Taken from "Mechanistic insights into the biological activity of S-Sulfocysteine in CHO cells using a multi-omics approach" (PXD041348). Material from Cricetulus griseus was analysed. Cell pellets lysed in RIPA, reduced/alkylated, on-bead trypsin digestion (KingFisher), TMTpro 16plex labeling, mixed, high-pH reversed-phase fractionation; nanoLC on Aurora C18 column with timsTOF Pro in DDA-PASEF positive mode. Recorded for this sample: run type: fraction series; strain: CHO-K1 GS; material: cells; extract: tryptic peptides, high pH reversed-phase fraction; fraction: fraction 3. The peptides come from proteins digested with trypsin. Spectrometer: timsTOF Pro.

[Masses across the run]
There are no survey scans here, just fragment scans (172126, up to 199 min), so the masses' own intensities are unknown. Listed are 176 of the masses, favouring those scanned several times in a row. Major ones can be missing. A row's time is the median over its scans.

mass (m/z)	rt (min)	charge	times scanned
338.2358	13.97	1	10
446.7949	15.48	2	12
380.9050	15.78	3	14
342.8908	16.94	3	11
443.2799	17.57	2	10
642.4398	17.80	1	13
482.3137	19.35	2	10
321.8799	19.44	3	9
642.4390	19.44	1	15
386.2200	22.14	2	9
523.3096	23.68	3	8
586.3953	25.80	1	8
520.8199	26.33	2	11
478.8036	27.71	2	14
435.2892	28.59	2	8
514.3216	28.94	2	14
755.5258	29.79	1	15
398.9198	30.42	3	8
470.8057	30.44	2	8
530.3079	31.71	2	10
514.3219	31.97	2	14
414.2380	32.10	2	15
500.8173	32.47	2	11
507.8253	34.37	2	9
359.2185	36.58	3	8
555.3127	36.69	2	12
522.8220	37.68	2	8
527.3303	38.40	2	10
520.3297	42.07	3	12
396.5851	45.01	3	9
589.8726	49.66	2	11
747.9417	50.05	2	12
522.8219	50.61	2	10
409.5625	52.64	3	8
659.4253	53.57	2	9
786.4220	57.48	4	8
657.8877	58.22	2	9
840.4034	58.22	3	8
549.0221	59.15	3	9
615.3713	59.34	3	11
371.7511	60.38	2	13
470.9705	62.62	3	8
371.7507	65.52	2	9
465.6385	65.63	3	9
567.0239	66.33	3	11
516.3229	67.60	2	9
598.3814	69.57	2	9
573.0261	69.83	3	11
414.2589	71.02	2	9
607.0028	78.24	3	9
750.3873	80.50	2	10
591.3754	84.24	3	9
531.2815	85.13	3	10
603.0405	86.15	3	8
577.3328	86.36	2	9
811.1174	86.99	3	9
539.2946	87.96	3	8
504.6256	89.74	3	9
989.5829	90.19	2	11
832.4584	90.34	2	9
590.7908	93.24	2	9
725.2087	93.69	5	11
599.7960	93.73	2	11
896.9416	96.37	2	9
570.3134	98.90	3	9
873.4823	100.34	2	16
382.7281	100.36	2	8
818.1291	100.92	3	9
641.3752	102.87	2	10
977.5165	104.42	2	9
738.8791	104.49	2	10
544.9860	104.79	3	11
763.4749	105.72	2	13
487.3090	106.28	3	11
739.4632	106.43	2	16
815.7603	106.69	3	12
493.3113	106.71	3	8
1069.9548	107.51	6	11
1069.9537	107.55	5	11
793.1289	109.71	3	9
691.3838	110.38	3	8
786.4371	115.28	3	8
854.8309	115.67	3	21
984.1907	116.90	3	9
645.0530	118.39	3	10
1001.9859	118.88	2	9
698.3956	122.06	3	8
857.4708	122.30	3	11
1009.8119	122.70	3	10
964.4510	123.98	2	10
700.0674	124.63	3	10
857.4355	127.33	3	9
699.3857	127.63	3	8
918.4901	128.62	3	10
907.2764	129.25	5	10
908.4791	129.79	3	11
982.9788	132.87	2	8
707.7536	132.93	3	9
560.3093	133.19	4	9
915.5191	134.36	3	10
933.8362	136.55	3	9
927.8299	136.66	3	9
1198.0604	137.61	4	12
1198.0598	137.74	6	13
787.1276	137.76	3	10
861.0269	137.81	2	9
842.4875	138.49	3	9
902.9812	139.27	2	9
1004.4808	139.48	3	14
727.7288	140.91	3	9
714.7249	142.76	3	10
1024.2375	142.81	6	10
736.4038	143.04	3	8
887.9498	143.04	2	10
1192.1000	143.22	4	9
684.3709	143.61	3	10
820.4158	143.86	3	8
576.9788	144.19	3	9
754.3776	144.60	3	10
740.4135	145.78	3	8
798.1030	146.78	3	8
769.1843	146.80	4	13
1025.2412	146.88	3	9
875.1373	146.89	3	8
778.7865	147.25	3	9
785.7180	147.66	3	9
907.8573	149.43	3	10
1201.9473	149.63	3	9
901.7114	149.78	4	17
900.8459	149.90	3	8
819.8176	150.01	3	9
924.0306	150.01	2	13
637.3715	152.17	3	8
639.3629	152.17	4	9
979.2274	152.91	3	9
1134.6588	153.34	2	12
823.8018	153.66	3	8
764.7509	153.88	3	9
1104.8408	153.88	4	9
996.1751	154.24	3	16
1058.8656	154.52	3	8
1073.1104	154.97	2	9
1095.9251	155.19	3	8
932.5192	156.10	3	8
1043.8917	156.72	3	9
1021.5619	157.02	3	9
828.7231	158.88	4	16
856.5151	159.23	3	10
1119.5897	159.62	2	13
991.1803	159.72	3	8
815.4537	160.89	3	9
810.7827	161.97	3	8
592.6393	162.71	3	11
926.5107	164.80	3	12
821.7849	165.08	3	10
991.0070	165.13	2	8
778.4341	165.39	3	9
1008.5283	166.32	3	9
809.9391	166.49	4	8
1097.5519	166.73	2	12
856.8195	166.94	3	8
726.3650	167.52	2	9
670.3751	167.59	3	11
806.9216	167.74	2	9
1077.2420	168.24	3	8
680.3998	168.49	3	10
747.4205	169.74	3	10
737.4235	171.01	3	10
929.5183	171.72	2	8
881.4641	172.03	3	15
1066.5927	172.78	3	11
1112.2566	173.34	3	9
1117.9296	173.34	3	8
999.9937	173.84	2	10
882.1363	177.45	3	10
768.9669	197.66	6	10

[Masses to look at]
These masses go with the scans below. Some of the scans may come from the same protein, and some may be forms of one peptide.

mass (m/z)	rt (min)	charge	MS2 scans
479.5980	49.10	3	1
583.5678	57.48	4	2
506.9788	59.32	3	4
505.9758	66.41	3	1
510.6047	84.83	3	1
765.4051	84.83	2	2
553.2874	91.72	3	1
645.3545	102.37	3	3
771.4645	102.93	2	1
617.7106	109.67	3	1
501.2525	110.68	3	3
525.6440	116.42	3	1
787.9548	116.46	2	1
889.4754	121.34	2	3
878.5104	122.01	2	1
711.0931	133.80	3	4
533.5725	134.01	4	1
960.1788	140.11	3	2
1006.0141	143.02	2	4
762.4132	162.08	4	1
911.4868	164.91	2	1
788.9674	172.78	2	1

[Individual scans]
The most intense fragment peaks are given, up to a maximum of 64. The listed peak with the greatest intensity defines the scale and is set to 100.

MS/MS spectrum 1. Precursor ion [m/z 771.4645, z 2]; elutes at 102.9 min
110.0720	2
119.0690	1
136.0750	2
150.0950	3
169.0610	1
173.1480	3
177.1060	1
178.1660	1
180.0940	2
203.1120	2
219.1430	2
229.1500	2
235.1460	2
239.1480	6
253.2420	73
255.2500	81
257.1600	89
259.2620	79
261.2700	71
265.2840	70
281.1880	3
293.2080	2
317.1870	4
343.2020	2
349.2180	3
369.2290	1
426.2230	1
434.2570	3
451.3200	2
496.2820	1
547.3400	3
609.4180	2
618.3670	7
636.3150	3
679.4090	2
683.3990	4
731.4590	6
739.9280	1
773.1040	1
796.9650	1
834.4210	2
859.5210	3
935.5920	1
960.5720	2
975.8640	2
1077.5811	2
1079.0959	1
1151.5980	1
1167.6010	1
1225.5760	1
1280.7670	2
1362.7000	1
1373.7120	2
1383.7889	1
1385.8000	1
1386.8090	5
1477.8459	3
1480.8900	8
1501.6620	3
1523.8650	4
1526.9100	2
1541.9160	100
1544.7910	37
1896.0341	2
Assignment: [+304.2071]-ELALQTMK[+304.2071], probability 90%
Protein: ATP-dependent RNA helicase DDX54 (Ddx54, A0A9J7FYM8)
Explained peaks:
- p, 1541.9160
- b4, 731.4590
- y3, 683.3990
- b1, 434.2570
- b5, 859.5210
- b2, 547.3400
- b6, 960.5720
- y1, 451.3200

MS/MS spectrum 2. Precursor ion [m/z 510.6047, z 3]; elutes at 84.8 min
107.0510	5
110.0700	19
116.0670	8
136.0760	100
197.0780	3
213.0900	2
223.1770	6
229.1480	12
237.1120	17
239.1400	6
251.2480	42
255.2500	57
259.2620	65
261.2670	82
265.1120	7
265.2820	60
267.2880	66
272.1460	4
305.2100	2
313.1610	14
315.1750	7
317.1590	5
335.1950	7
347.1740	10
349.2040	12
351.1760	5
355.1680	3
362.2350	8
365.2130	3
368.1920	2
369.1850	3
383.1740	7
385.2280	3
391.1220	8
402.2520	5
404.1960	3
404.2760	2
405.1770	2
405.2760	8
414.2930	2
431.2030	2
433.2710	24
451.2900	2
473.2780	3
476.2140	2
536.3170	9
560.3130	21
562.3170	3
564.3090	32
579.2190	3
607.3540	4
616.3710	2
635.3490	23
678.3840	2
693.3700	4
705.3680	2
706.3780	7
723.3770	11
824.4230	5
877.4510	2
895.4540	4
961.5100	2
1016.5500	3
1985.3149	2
Assignment: [+304.2071]-GAMAATYSALNR, probability 99%
Protein: non-specific serine/threonine protein kinase (H671_xg19889, A0A061I1H8)
Explained peaks:
- immonium Y, 136.0760
- b3, 564.3090
- b2, 433.2710
- b4, 635.3490
- y5, 560.3130
- y6, 723.3770
- a3, 536.3170
- b1, 362.2350
- a2, 405.2760
- b5, 706.3780
- y7, 824.4230
- a4, 607.3540
- y5-NH3++, 272.1460
- y8, 895.4540
- y7-NH3++, 404.1960
- y4, 473.2780
- y6-H2O, 705.3680
- y8-H2O, 877.4510

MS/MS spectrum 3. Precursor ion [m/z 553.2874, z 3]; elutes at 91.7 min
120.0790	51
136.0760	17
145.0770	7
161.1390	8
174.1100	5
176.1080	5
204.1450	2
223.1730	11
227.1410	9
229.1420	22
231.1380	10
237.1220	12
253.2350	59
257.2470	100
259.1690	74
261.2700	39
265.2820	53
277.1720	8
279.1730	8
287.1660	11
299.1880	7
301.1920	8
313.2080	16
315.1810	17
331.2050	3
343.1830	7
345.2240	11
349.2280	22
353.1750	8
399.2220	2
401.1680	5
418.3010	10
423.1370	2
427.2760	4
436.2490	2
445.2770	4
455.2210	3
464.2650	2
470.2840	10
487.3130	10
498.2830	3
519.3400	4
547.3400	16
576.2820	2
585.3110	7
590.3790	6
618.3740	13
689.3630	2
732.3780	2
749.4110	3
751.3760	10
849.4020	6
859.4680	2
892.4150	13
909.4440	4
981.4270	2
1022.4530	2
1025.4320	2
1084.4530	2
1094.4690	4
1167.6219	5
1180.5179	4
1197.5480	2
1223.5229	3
Assignment: [+304.2071]-LEAMC[+57.0215]FDGVRR, probability 99%
Protein: a variant or close relative of non-specific serine/threonine protein kinase (H671_xg19889, A0A061I1H8)
Explained peaks:
- immonium F, 120.0790
- b2, 547.3400
- y2-H2O, 313.2080
- y7-NH3, 892.4150
- b3, 618.3740
- y4, 487.3130
- b1, 418.3010
- y4-NH3, 470.2840
- y5-NH3, 585.3110
- a3, 590.3790
- a2, 519.3400
- y9-NH3, 1094.4690
- b5, 909.4440
- y7++, 455.2210
- b4, 749.4110
- y10-NH3, 1223.5229
- y8-H2O, 1022.4530
- y6-NH3, 732.3780

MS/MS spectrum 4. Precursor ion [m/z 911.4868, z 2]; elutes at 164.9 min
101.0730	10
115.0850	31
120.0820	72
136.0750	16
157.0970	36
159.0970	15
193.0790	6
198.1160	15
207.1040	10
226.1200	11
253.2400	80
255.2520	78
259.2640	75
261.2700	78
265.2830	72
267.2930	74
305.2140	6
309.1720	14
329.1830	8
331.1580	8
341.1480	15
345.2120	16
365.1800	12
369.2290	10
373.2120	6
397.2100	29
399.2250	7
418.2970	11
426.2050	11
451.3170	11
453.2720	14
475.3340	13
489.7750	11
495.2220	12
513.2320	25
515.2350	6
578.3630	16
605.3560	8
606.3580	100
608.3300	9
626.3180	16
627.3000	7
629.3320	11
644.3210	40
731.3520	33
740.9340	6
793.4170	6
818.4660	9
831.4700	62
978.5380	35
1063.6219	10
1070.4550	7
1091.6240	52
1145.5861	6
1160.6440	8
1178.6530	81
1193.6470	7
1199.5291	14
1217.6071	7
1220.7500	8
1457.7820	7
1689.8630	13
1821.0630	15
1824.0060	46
Assignment: [+304.2071]-LGMPQFLSPEAQSL, probability 85%
Protein: non-specific serine/threonine protein kinase (H671_xg19889, A0A061I1H8)
Explained peaks:
- b3, 606.3580
- b8, 1178.6530
- immonium F, 120.0820
- b5, 831.4700
- b7, 1091.6240
- y6, 644.3210
- b6, 978.5380
- y7, 731.3520
- internal PEAQS, 513.2320
- y6-H2O, 626.3180
- a3, 578.3630
- b1, 418.2970
- a7, 1063.6219
- b8-H2O, 1160.6440
- y3-H2O, 329.1830
- b11-H2O, 1457.7820
- y6-NH3, 627.3000
- tag ion, 305.2140

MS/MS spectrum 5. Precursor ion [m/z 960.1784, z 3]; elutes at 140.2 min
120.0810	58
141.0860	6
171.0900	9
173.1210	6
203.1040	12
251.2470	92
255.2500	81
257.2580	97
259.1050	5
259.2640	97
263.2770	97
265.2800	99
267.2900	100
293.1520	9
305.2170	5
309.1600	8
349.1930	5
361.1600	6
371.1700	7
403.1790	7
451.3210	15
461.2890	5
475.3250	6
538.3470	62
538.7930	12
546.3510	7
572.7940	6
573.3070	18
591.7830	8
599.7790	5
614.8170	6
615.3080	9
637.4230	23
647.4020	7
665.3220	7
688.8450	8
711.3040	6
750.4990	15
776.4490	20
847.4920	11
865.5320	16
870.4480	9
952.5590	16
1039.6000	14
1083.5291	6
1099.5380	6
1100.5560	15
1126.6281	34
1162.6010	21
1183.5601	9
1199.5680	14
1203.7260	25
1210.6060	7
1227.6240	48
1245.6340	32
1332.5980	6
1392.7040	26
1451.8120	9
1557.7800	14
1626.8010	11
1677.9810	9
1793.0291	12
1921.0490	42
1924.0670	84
Assignment: unassigned

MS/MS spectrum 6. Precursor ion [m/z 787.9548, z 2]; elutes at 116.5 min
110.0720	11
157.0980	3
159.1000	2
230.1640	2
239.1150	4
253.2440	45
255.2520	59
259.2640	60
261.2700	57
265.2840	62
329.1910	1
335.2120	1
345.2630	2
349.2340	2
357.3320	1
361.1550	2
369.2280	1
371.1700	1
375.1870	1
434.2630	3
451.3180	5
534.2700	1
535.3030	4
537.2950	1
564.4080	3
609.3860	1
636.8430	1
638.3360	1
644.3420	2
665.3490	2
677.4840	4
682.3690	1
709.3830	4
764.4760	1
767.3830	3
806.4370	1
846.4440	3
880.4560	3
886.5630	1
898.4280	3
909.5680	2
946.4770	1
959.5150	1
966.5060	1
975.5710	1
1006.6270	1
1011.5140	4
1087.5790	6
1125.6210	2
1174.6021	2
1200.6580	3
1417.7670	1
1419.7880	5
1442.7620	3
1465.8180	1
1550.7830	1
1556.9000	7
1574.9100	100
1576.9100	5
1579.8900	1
Assignment: [+304.2071]-ETMTMILK[+304.2071], probability 90%
Protein: non-specific serine/threonine protein kinase (H671_xg19889, A0A061I1H8)
Explained peaks:
- p, 1574.9100
- y1, 451.3180
- b2, 535.3030
- y3, 677.4840
- b6, 1011.5140
- y2, 564.4080
- b4, 767.3830
- b5, 898.4280
- y5, 909.5680

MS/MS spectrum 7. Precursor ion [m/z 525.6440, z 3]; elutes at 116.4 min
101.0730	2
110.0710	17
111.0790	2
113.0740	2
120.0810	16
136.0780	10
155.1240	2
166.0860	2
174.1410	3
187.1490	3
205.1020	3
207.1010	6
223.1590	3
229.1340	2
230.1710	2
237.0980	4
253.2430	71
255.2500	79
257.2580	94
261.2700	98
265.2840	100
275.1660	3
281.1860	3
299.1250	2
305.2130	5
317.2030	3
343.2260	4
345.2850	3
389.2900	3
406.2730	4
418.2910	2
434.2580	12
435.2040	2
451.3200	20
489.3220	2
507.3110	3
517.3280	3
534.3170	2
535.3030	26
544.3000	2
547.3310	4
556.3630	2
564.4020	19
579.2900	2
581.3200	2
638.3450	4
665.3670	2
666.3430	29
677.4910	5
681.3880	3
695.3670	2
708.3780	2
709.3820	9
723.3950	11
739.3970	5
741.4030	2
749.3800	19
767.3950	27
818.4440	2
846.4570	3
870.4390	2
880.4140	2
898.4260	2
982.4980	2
Same neutral mass as scan 6, at another charge and at about the same time. The peaks in common include scan 6's b2, b4, b5, y1, y2 and y3.
Assignment: [+304.2071]-ETMTMILK[+304.2071], probability 99%
Protein: non-specific serine/threonine protein kinase (H671_xg19889, A0A061I1H8)
Explained peaks:
- b3, 666.3430
- b4, 767.3950
- b2, 535.3030
- y1, 451.3200
- y2, 564.4020
- b4-H2O, 749.3800
- b1, 434.2580
- y3, 677.4910
- a4, 739.3970
- tag ion, 305.2130
- a3, 638.3450
- a2, 507.3110
- b5, 898.4260
- b5-H2O, 880.4140
- a5, 870.4390

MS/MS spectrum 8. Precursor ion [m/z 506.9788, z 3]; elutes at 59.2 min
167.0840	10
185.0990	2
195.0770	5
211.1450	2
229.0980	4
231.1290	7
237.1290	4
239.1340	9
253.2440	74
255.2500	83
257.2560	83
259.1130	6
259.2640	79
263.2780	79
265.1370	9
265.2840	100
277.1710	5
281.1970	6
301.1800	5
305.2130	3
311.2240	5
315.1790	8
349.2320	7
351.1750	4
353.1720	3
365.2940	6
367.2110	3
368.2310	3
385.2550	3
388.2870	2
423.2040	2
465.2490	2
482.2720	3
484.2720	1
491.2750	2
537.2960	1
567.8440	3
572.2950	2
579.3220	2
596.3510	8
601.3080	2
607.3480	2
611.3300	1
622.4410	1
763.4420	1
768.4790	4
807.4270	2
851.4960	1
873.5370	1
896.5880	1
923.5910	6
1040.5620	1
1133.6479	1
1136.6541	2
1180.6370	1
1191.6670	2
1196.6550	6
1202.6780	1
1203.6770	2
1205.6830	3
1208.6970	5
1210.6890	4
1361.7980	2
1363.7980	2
Assignment: [+304.2071]-GEK[+304.2071]PNPLR, probability 90%
Protein: Platelet-activating factor acetylhydrolase IB subunit alpha2 (LOC100774126, A0A8C2MHK1)
Explained peaks:
- y5, 596.3510
- b3, 923.5910
- y3-NH3, 368.2310
- tag ion, 305.2130
- y3, 385.2550
- y4-NH3, 482.2720
- b5++, 567.8440
- y5-NH3, 579.3220
- b2, 491.2750

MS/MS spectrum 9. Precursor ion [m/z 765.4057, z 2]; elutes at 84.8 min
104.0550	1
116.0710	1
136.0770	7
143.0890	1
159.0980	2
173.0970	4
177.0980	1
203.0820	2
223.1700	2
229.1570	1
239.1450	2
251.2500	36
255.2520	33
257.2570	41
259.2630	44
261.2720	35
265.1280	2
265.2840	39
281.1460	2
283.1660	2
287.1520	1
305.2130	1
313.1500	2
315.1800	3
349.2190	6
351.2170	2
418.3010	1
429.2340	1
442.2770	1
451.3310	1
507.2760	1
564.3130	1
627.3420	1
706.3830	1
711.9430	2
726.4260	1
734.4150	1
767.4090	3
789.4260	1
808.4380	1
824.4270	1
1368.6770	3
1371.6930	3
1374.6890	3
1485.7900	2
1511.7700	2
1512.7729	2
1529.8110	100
The same neutral mass as scan 2, at another charge and at about the same time. Recurring here: scan 2's b3, b5 and y7.
Assignment: [+304.2071]-GAMAATYSALNR, probability 60%
Protein: non-specific serine/threonine protein kinase (H671_xg19889, A0A061I1H8), if the peptide is right
Explained peaks:
- p, 1529.8110
- immonium Y, 136.0770
- b5, 706.3830
- tag ion, 305.2130
- immonium M, 104.0550
- b3, 564.3130
- b6-H2O, 789.4260
- y7, 824.4270

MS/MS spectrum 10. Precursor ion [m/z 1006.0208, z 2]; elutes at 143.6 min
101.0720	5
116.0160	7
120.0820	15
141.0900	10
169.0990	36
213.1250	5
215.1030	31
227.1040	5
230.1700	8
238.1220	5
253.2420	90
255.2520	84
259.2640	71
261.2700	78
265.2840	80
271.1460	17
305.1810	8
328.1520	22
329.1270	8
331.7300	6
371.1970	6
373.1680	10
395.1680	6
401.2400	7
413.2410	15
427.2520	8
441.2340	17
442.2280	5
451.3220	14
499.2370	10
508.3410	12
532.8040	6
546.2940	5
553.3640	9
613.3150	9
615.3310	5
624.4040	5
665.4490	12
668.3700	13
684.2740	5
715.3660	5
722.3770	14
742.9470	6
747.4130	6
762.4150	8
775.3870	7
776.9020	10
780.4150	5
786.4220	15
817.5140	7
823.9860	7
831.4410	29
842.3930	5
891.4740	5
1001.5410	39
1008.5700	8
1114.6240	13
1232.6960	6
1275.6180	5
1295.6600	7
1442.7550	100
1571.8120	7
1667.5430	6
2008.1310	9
Assignment: [+42.0106]-AVDIQPAC[+57.0215]LGLYC[+57.0215]GK[+304.2071], probability 99%
Protein: JNK1-associated membrane protein (Jkamp, G3ID72)
Explained peaks:
- y10, 1442.7550
- y6, 1001.5410
- y4, 831.4410
- b3, 328.1520
- b4, 441.2340
- a4, 413.2410
- y1, 451.3220
- y3, 668.3700
- y7, 1114.6240
- y2, 508.3410
- internal PAC[+57.0215]LG, 499.2370
- internal PAC[+57.0215], 329.1270
- b2, 213.1250
- immonium Q, 101.0720

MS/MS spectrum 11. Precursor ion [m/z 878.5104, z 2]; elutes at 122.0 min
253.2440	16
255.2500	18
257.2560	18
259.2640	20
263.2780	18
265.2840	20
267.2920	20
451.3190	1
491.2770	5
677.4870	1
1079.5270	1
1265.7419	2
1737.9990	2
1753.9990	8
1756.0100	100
Assignment: [+304.2071]-ADPSQFELLK[+304.2071], probability 90%
Protein: non-specific serine/threonine protein kinase (H671_xg19889, A0A061I1H8)
Explained peaks:
- p, 1756.0100
- b2, 491.2770
- y8, 1265.7419
- b7, 1079.5270
- y1, 451.3190
- y3, 677.4870

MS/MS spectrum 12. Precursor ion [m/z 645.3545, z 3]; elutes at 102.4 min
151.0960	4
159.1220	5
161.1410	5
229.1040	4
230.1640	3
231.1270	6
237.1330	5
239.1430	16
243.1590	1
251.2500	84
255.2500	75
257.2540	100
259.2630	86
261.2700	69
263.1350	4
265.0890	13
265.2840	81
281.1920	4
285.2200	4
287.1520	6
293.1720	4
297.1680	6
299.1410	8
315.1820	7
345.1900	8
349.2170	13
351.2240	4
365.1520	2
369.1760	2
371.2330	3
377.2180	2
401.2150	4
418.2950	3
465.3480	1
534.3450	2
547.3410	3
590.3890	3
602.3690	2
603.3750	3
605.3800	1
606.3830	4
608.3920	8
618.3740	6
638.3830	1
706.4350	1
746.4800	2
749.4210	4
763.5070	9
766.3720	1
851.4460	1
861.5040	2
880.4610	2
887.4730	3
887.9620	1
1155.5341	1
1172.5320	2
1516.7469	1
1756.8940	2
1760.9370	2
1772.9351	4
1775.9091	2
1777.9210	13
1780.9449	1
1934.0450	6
Assignment: [+304.2071]-LEAMC[+57.0215]FDGVK[+304.2071]R, probability 90%
Protein: non-specific serine/threonine protein kinase (H671_xg19889, A0A061I1H8)
Explained peaks:
- y4, 763.5070
- b3, 618.3740
- p, 1934.0450
- b4, 749.4210
- b1, 418.2950
- b2, 547.3410
- y4-NH3, 746.4800
- y5-NH3, 861.5040
- b10++, 880.4610
- y10, 1516.7469

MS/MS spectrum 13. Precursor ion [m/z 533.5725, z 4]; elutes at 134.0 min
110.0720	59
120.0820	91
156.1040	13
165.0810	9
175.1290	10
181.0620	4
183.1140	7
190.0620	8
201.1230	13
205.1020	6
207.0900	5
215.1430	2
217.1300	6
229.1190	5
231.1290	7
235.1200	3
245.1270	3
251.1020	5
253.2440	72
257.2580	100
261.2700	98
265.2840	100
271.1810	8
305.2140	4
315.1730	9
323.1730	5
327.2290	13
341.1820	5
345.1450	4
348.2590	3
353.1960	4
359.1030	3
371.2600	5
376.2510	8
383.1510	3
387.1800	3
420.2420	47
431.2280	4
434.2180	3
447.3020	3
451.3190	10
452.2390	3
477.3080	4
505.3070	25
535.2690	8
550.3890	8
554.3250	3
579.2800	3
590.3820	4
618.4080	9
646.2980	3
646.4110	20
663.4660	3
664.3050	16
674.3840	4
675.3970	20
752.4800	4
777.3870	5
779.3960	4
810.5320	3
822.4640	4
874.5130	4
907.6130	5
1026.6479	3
Assignment: [+304.2071]-DILVEVNHPFIVK[+304.2071], probability 98%
Protein: non-specific serine/threonine protein kinase (H671_xg19889, A0A061I1H8)
Explained peaks:
- immonium F, 120.0820
- immonium H, 110.0720
- b1, 420.2420
- b3, 646.4110
- y1, 451.3190
- a3, 618.4080
- y2, 550.3890
- tag ion, 305.2140
- b5, 874.5130
- y3, 663.4660
- y4, 810.5320

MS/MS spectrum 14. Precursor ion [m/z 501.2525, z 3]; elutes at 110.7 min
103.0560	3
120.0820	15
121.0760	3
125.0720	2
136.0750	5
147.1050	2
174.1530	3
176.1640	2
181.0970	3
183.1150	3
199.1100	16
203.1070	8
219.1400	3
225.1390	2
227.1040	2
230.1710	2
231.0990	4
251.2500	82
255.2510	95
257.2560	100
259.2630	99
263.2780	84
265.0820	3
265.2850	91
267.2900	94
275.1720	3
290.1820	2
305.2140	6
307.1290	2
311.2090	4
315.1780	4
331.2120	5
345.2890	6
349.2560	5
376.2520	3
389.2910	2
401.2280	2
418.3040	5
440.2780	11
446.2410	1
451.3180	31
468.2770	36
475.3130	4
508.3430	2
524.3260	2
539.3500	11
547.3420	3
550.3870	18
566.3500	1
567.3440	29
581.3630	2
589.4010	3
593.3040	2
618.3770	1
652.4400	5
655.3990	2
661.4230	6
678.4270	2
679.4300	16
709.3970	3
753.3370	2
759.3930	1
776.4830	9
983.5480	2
Against scan 3, this peptide measures about 156.10 Da lighter. Shared peaks include that scan's b1, b2 and b3. Moved by the same mass: that scan's y4 to 331.2120 (y3 here).
Assignment: [+304.2071]-LEAMC[+57.0215]FDGVR, probability 90%
Protein: a variant or close relative of non-specific serine/threonine protein kinase (H671_xg19889, A0A061I1H8)
Explained peaks:
- immonium F, 120.0820
- tag ion, 305.2140
- y3, 331.2120
- b1, 418.3040
- b2, 547.3420
- y5, 593.3040
- y6, 753.3370
- y4, 446.2410
- b3, 618.3770

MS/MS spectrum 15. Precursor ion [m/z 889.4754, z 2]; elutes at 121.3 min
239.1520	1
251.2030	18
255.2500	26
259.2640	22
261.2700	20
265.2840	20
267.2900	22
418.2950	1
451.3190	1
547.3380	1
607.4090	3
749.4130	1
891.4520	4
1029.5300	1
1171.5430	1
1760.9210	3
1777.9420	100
Against scan 12, the neutral mass is about 156.11 Da lighter. The peaks in common include that scan's b1, b2 and b4. Shifted by that mass: that scan's y4 to 607.4090 (y3 here).
Assignment: [+304.2071]-LEAMC[+57.0215]FDGVK[+304.2071], probability 90%
Protein: non-specific serine/threonine protein kinase (H671_xg19889, A0A061I1H8)
Explained peaks:
- p, 1777.9420
- y3, 607.4090
- y1, 451.3190
- b2, 547.3380
- b7, 1171.5430
- y6, 1029.5300
- b4, 749.4130
- b1, 418.2950

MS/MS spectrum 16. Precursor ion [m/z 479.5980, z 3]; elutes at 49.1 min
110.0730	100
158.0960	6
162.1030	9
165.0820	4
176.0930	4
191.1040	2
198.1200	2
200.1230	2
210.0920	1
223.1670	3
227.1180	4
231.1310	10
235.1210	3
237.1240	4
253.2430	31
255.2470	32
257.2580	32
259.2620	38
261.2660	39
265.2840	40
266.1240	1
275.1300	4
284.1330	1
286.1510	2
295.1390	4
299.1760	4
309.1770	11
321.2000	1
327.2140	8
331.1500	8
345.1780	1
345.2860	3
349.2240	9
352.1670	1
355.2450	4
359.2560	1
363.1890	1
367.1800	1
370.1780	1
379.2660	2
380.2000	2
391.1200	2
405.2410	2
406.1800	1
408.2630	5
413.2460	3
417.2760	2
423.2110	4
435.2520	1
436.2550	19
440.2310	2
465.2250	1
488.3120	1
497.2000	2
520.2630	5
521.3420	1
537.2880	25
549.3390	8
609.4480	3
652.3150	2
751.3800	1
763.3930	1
Assignment: [+304.2071]-MLHVDPHQR, probability 99%
Protein: non-specific serine/threonine protein kinase (H671_xg19889, A0A061I1H8)
Explained peaks:
- immonium H, 110.0730
- y4, 537.2880
- b1, 436.2550
- b2, 549.3390
- a1, 408.2630
- y4-NH3, 520.2630
- y3-NH3, 423.2110
- y2-NH3, 286.1510
- y5, 652.3150
- y3, 440.2310
- y6, 751.3800
- a2, 521.3420

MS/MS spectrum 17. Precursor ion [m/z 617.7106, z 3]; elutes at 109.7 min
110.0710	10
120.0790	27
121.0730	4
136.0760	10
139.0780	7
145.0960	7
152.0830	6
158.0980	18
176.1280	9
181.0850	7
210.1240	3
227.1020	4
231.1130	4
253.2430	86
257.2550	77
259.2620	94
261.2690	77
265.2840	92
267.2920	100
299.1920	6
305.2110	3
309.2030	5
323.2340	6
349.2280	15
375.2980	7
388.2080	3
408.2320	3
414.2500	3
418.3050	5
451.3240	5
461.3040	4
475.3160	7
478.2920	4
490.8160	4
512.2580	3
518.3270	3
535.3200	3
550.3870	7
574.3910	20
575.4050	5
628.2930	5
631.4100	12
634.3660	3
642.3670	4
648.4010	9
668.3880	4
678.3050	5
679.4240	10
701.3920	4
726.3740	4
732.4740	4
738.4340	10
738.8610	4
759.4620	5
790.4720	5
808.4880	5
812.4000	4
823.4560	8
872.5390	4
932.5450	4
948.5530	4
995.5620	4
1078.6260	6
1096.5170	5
Assignment: [+304.2071]-LGVGQLTAQEVK[+304.2071], probability 90%
Protein: LETM1 domain-containing protein 1 isoform X7 (Letmd1, A0A9J7FBK1)
Explained peaks:
- b3, 574.3910
- b4, 631.4100
- y3, 679.4240
- b2, 475.3160
- y2, 550.3870
- b1, 418.3050
- y4-NH3, 790.4720
- y1, 451.3240
- b5, 759.4620
- b6, 872.5390
- tag ion, 305.2110

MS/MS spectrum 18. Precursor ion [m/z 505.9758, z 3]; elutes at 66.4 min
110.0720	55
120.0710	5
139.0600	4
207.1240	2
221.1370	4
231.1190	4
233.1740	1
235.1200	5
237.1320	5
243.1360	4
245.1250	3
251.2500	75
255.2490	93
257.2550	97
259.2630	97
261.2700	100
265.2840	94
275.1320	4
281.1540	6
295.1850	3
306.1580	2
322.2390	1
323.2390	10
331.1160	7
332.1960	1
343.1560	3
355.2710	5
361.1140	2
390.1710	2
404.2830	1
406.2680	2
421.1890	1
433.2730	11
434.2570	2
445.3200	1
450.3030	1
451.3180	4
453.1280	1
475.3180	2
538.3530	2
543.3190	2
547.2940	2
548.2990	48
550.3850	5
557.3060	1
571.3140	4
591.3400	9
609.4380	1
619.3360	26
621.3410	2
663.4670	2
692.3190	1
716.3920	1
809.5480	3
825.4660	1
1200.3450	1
Assignment: [+304.2071]-QDAPHLVK[+304.2071], probability 99%
Protein: non-specific serine/threonine protein kinase (H671_xg19889, A0A061I1H8)
Explained peaks:
- immonium H, 110.0720
- b2, 548.2990
- b3, 619.3360
- b1, 433.2730
- a3, 591.3400
- y2, 550.3850
- y1, 451.3180
- y3, 663.4670
- b4, 716.3920

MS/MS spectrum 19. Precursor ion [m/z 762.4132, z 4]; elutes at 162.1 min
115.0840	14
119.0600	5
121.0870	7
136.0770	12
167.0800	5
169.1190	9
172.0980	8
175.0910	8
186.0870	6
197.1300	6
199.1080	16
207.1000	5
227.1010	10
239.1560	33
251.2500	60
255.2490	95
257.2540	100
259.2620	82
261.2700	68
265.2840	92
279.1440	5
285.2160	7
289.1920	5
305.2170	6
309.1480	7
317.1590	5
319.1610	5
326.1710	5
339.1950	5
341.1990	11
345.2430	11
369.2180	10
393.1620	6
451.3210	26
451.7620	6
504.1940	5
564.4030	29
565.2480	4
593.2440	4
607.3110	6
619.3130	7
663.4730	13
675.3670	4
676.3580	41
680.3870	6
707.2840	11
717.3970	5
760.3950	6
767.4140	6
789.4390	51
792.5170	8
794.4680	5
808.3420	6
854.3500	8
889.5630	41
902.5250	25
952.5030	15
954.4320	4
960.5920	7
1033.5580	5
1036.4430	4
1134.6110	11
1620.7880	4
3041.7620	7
Assignment: [+304.2071]-AENGLLMTPC[+57.0215]YTANFVAPEVLK[+304.2071], probability 99%
Protein: non-specific serine/threonine protein kinase (H671_xg19889, A0A061I1H8)
Explained peaks:
- b5, 789.4390
- y5, 889.5630
- b4, 676.3580
- y2, 564.4030
- y1, 451.3210
- b6, 902.5250
- y3, 663.4730
- immonium Y, 136.0770
- internal PC[+57.0215]YTAN, 707.2840
- b8, 1134.6110
- y4, 792.5170
- y6, 960.5920
- b7, 1033.5580
- internal PEV, 326.1710

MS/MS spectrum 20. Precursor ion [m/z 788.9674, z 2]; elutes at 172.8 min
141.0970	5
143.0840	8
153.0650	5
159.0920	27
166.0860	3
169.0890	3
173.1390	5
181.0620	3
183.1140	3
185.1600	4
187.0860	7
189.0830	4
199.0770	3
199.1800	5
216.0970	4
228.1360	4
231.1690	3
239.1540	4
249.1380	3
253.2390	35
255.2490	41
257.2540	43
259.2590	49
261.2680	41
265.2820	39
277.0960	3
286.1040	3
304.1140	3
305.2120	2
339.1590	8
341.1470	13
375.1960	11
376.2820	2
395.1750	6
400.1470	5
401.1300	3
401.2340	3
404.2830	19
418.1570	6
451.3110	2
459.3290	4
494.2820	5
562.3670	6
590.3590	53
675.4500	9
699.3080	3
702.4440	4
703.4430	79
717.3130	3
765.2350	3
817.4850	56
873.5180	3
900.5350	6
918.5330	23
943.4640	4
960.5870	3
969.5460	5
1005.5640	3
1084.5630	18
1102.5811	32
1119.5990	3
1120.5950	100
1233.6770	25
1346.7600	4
Assignment: [+304.2071]-VWINTSDIILV, probability 99%
Protein: non-specific serine/threonine protein kinase (H671_xg19889, A0A061I1H8)
Explained peaks:
- b7, 1120.5950
- b3, 703.4430
- b4, 817.4850
- b2, 590.3590
- b7-H2O, 1102.5811
- immonium W, 159.0920
- b8, 1233.6770
- b5, 918.5330
- b1, 404.2830
- a3, 675.4500
- internal NTSD, 418.1570
- a2, 562.3670
- internal NT, 216.0970
- b9, 1346.7600
- internal TSD-H2O, 286.1040
- internal TSD, 304.1140
- b6, 1005.5640
- y2, 231.1690
- a1, 376.2820
- tag ion, 305.2120

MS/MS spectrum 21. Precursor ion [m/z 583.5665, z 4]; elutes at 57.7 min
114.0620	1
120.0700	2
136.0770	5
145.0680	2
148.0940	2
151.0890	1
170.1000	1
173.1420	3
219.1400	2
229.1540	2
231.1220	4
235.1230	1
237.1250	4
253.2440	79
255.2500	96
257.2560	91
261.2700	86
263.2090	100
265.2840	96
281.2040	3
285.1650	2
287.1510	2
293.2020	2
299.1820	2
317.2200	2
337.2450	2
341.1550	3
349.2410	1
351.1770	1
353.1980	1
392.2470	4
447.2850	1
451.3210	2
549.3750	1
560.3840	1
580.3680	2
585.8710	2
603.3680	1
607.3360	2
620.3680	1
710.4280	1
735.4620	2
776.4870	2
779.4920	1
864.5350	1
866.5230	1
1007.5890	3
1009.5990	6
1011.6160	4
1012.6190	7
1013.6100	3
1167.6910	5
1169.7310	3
Assignment: no peptide assigned

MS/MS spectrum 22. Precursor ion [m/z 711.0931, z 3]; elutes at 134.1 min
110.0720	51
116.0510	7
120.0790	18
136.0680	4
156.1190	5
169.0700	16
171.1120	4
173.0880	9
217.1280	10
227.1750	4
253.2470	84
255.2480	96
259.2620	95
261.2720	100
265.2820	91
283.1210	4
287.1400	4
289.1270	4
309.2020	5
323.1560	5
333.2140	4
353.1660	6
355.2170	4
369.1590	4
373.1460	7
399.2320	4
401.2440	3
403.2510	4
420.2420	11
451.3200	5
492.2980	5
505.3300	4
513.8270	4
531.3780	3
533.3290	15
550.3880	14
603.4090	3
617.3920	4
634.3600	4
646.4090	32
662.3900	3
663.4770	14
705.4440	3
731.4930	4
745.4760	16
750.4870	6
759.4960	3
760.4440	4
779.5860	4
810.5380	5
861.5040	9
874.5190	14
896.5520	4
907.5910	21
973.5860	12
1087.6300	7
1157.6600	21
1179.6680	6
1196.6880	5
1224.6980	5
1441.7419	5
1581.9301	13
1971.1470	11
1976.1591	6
The same neutral mass as scan 13, in a different charge state and at about the same time. The peaks in common include scan 13's b1, b3, b5, y1, y2, y3 and y4.
Assignment: [+304.2071]-DILVEVNHPFIVK[+304.2071], probability 99%
Protein: non-specific serine/threonine protein kinase (H671_xg19889, A0A061I1H8)
Explained peaks:
- immonium H, 110.0720
- b3, 646.4090
- y5, 907.5910
- immonium F, 120.0790
- b4, 745.4760
- b2, 533.3290
- y3, 663.4770
- y2, 550.3880
- b5, 874.5190
- y11-NH3, 1581.9301
- b6, 973.5860
- b1, 420.2420
- b7, 1087.6300
- a8, 1196.6880
- b8, 1224.6980
- y4, 810.5380
- y1, 451.3200
- a2, 505.3300

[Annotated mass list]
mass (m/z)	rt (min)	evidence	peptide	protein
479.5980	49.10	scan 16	[+304.2071]-MLHVDPHQR	non-specific serine/threonine protein kinase (A0A061I1H8)
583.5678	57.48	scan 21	unlabelled	-
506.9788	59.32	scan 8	[+304.2071]-GEK[+304.2071]PNPLR	Platelet-activating factor acetylhydrolase IB subunit alpha2 (A0A8C2MHK1)
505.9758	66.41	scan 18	[+304.2071]-QDAPHLVK[+304.2071]	non-specific serine/threonine protein kinase (A0A061I1H8)
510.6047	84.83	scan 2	[+304.2071]-GAMAATYSALNR	non-specific serine/threonine protein kinase (A0A061I1H8)
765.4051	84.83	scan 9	[+304.2071]-GAMAATYSALNR (uncertain)	non-specific serine/threonine protein kinase (A0A061I1H8), if the peptide is right
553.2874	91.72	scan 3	[+304.2071]-LEAMC[+57.0215]FDGVRR	a variant or close relative of non-specific serine/threonine protein kinase (A0A061I1H8)
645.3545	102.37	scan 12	[+304.2071]-LEAMC[+57.0215]FDGVK[+304.2071]R	non-specific serine/threonine protein kinase (A0A061I1H8)
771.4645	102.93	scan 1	[+304.2071]-ELALQTMK[+304.2071]	Ddx54
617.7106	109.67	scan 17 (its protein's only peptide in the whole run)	[+304.2071]-LGVGQLTAQEVK[+304.2071]	Letmd1 (rests on one peptide)
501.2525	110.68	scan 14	[+304.2071]-LEAMC[+57.0215]FDGVR	a variant or close relative of non-specific serine/threonine protein kinase (A0A061I1H8)
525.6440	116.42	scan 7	[+304.2071]-ETMTMILK[+304.2071]	non-specific serine/threonine protein kinase (A0A061I1H8)
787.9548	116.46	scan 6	[+304.2071]-ETMTMILK[+304.2071]	non-specific serine/threonine protein kinase (A0A061I1H8)
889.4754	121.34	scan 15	[+304.2071]-LEAMC[+57.0215]FDGVK[+304.2071]	non-specific serine/threonine protein kinase (A0A061I1H8)
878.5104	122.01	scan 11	[+304.2071]-ADPSQFELLK[+304.2071]	non-specific serine/threonine protein kinase (A0A061I1H8)
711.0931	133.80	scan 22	[+304.2071]-DILVEVNHPFIVK[+304.2071]	non-specific serine/threonine protein kinase (A0A061I1H8)
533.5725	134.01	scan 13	[+304.2071]-DILVEVNHPFIVK[+304.2071]	non-specific serine/threonine protein kinase (A0A061I1H8)
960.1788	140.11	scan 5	unlabelled	-
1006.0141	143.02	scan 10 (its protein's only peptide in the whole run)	[+42.0106]-AVDIQPAC[+57.0215]LGLYC[+57.0215]GK[+304.2071]	Jkamp (rests on one peptide)
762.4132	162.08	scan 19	[+304.2071]-AENGLLMTPC[+57.0215]YTANFVAPEVLK[+304.2071]	non-specific serine/threonine protein kinase (A0A061I1H8)
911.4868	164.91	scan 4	[+304.2071]-LGMPQFLSPEAQSL	non-specific serine/threonine protein kinase (A0A061I1H8)
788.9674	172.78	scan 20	[+304.2071]-VWINTSDIILV	non-specific serine/threonine protein kinase (A0A061I1H8)

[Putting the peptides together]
- Scans 2, 3, 4, 6, 7, 11, 12, 13, 14, 15, 16, 18, 19, 20 and 22: 13 peptides of non-specific serine/threonine protein kinase (H671_xg19889, A0A061I1H8) or of its close relatives. Scan 9 may belong here too.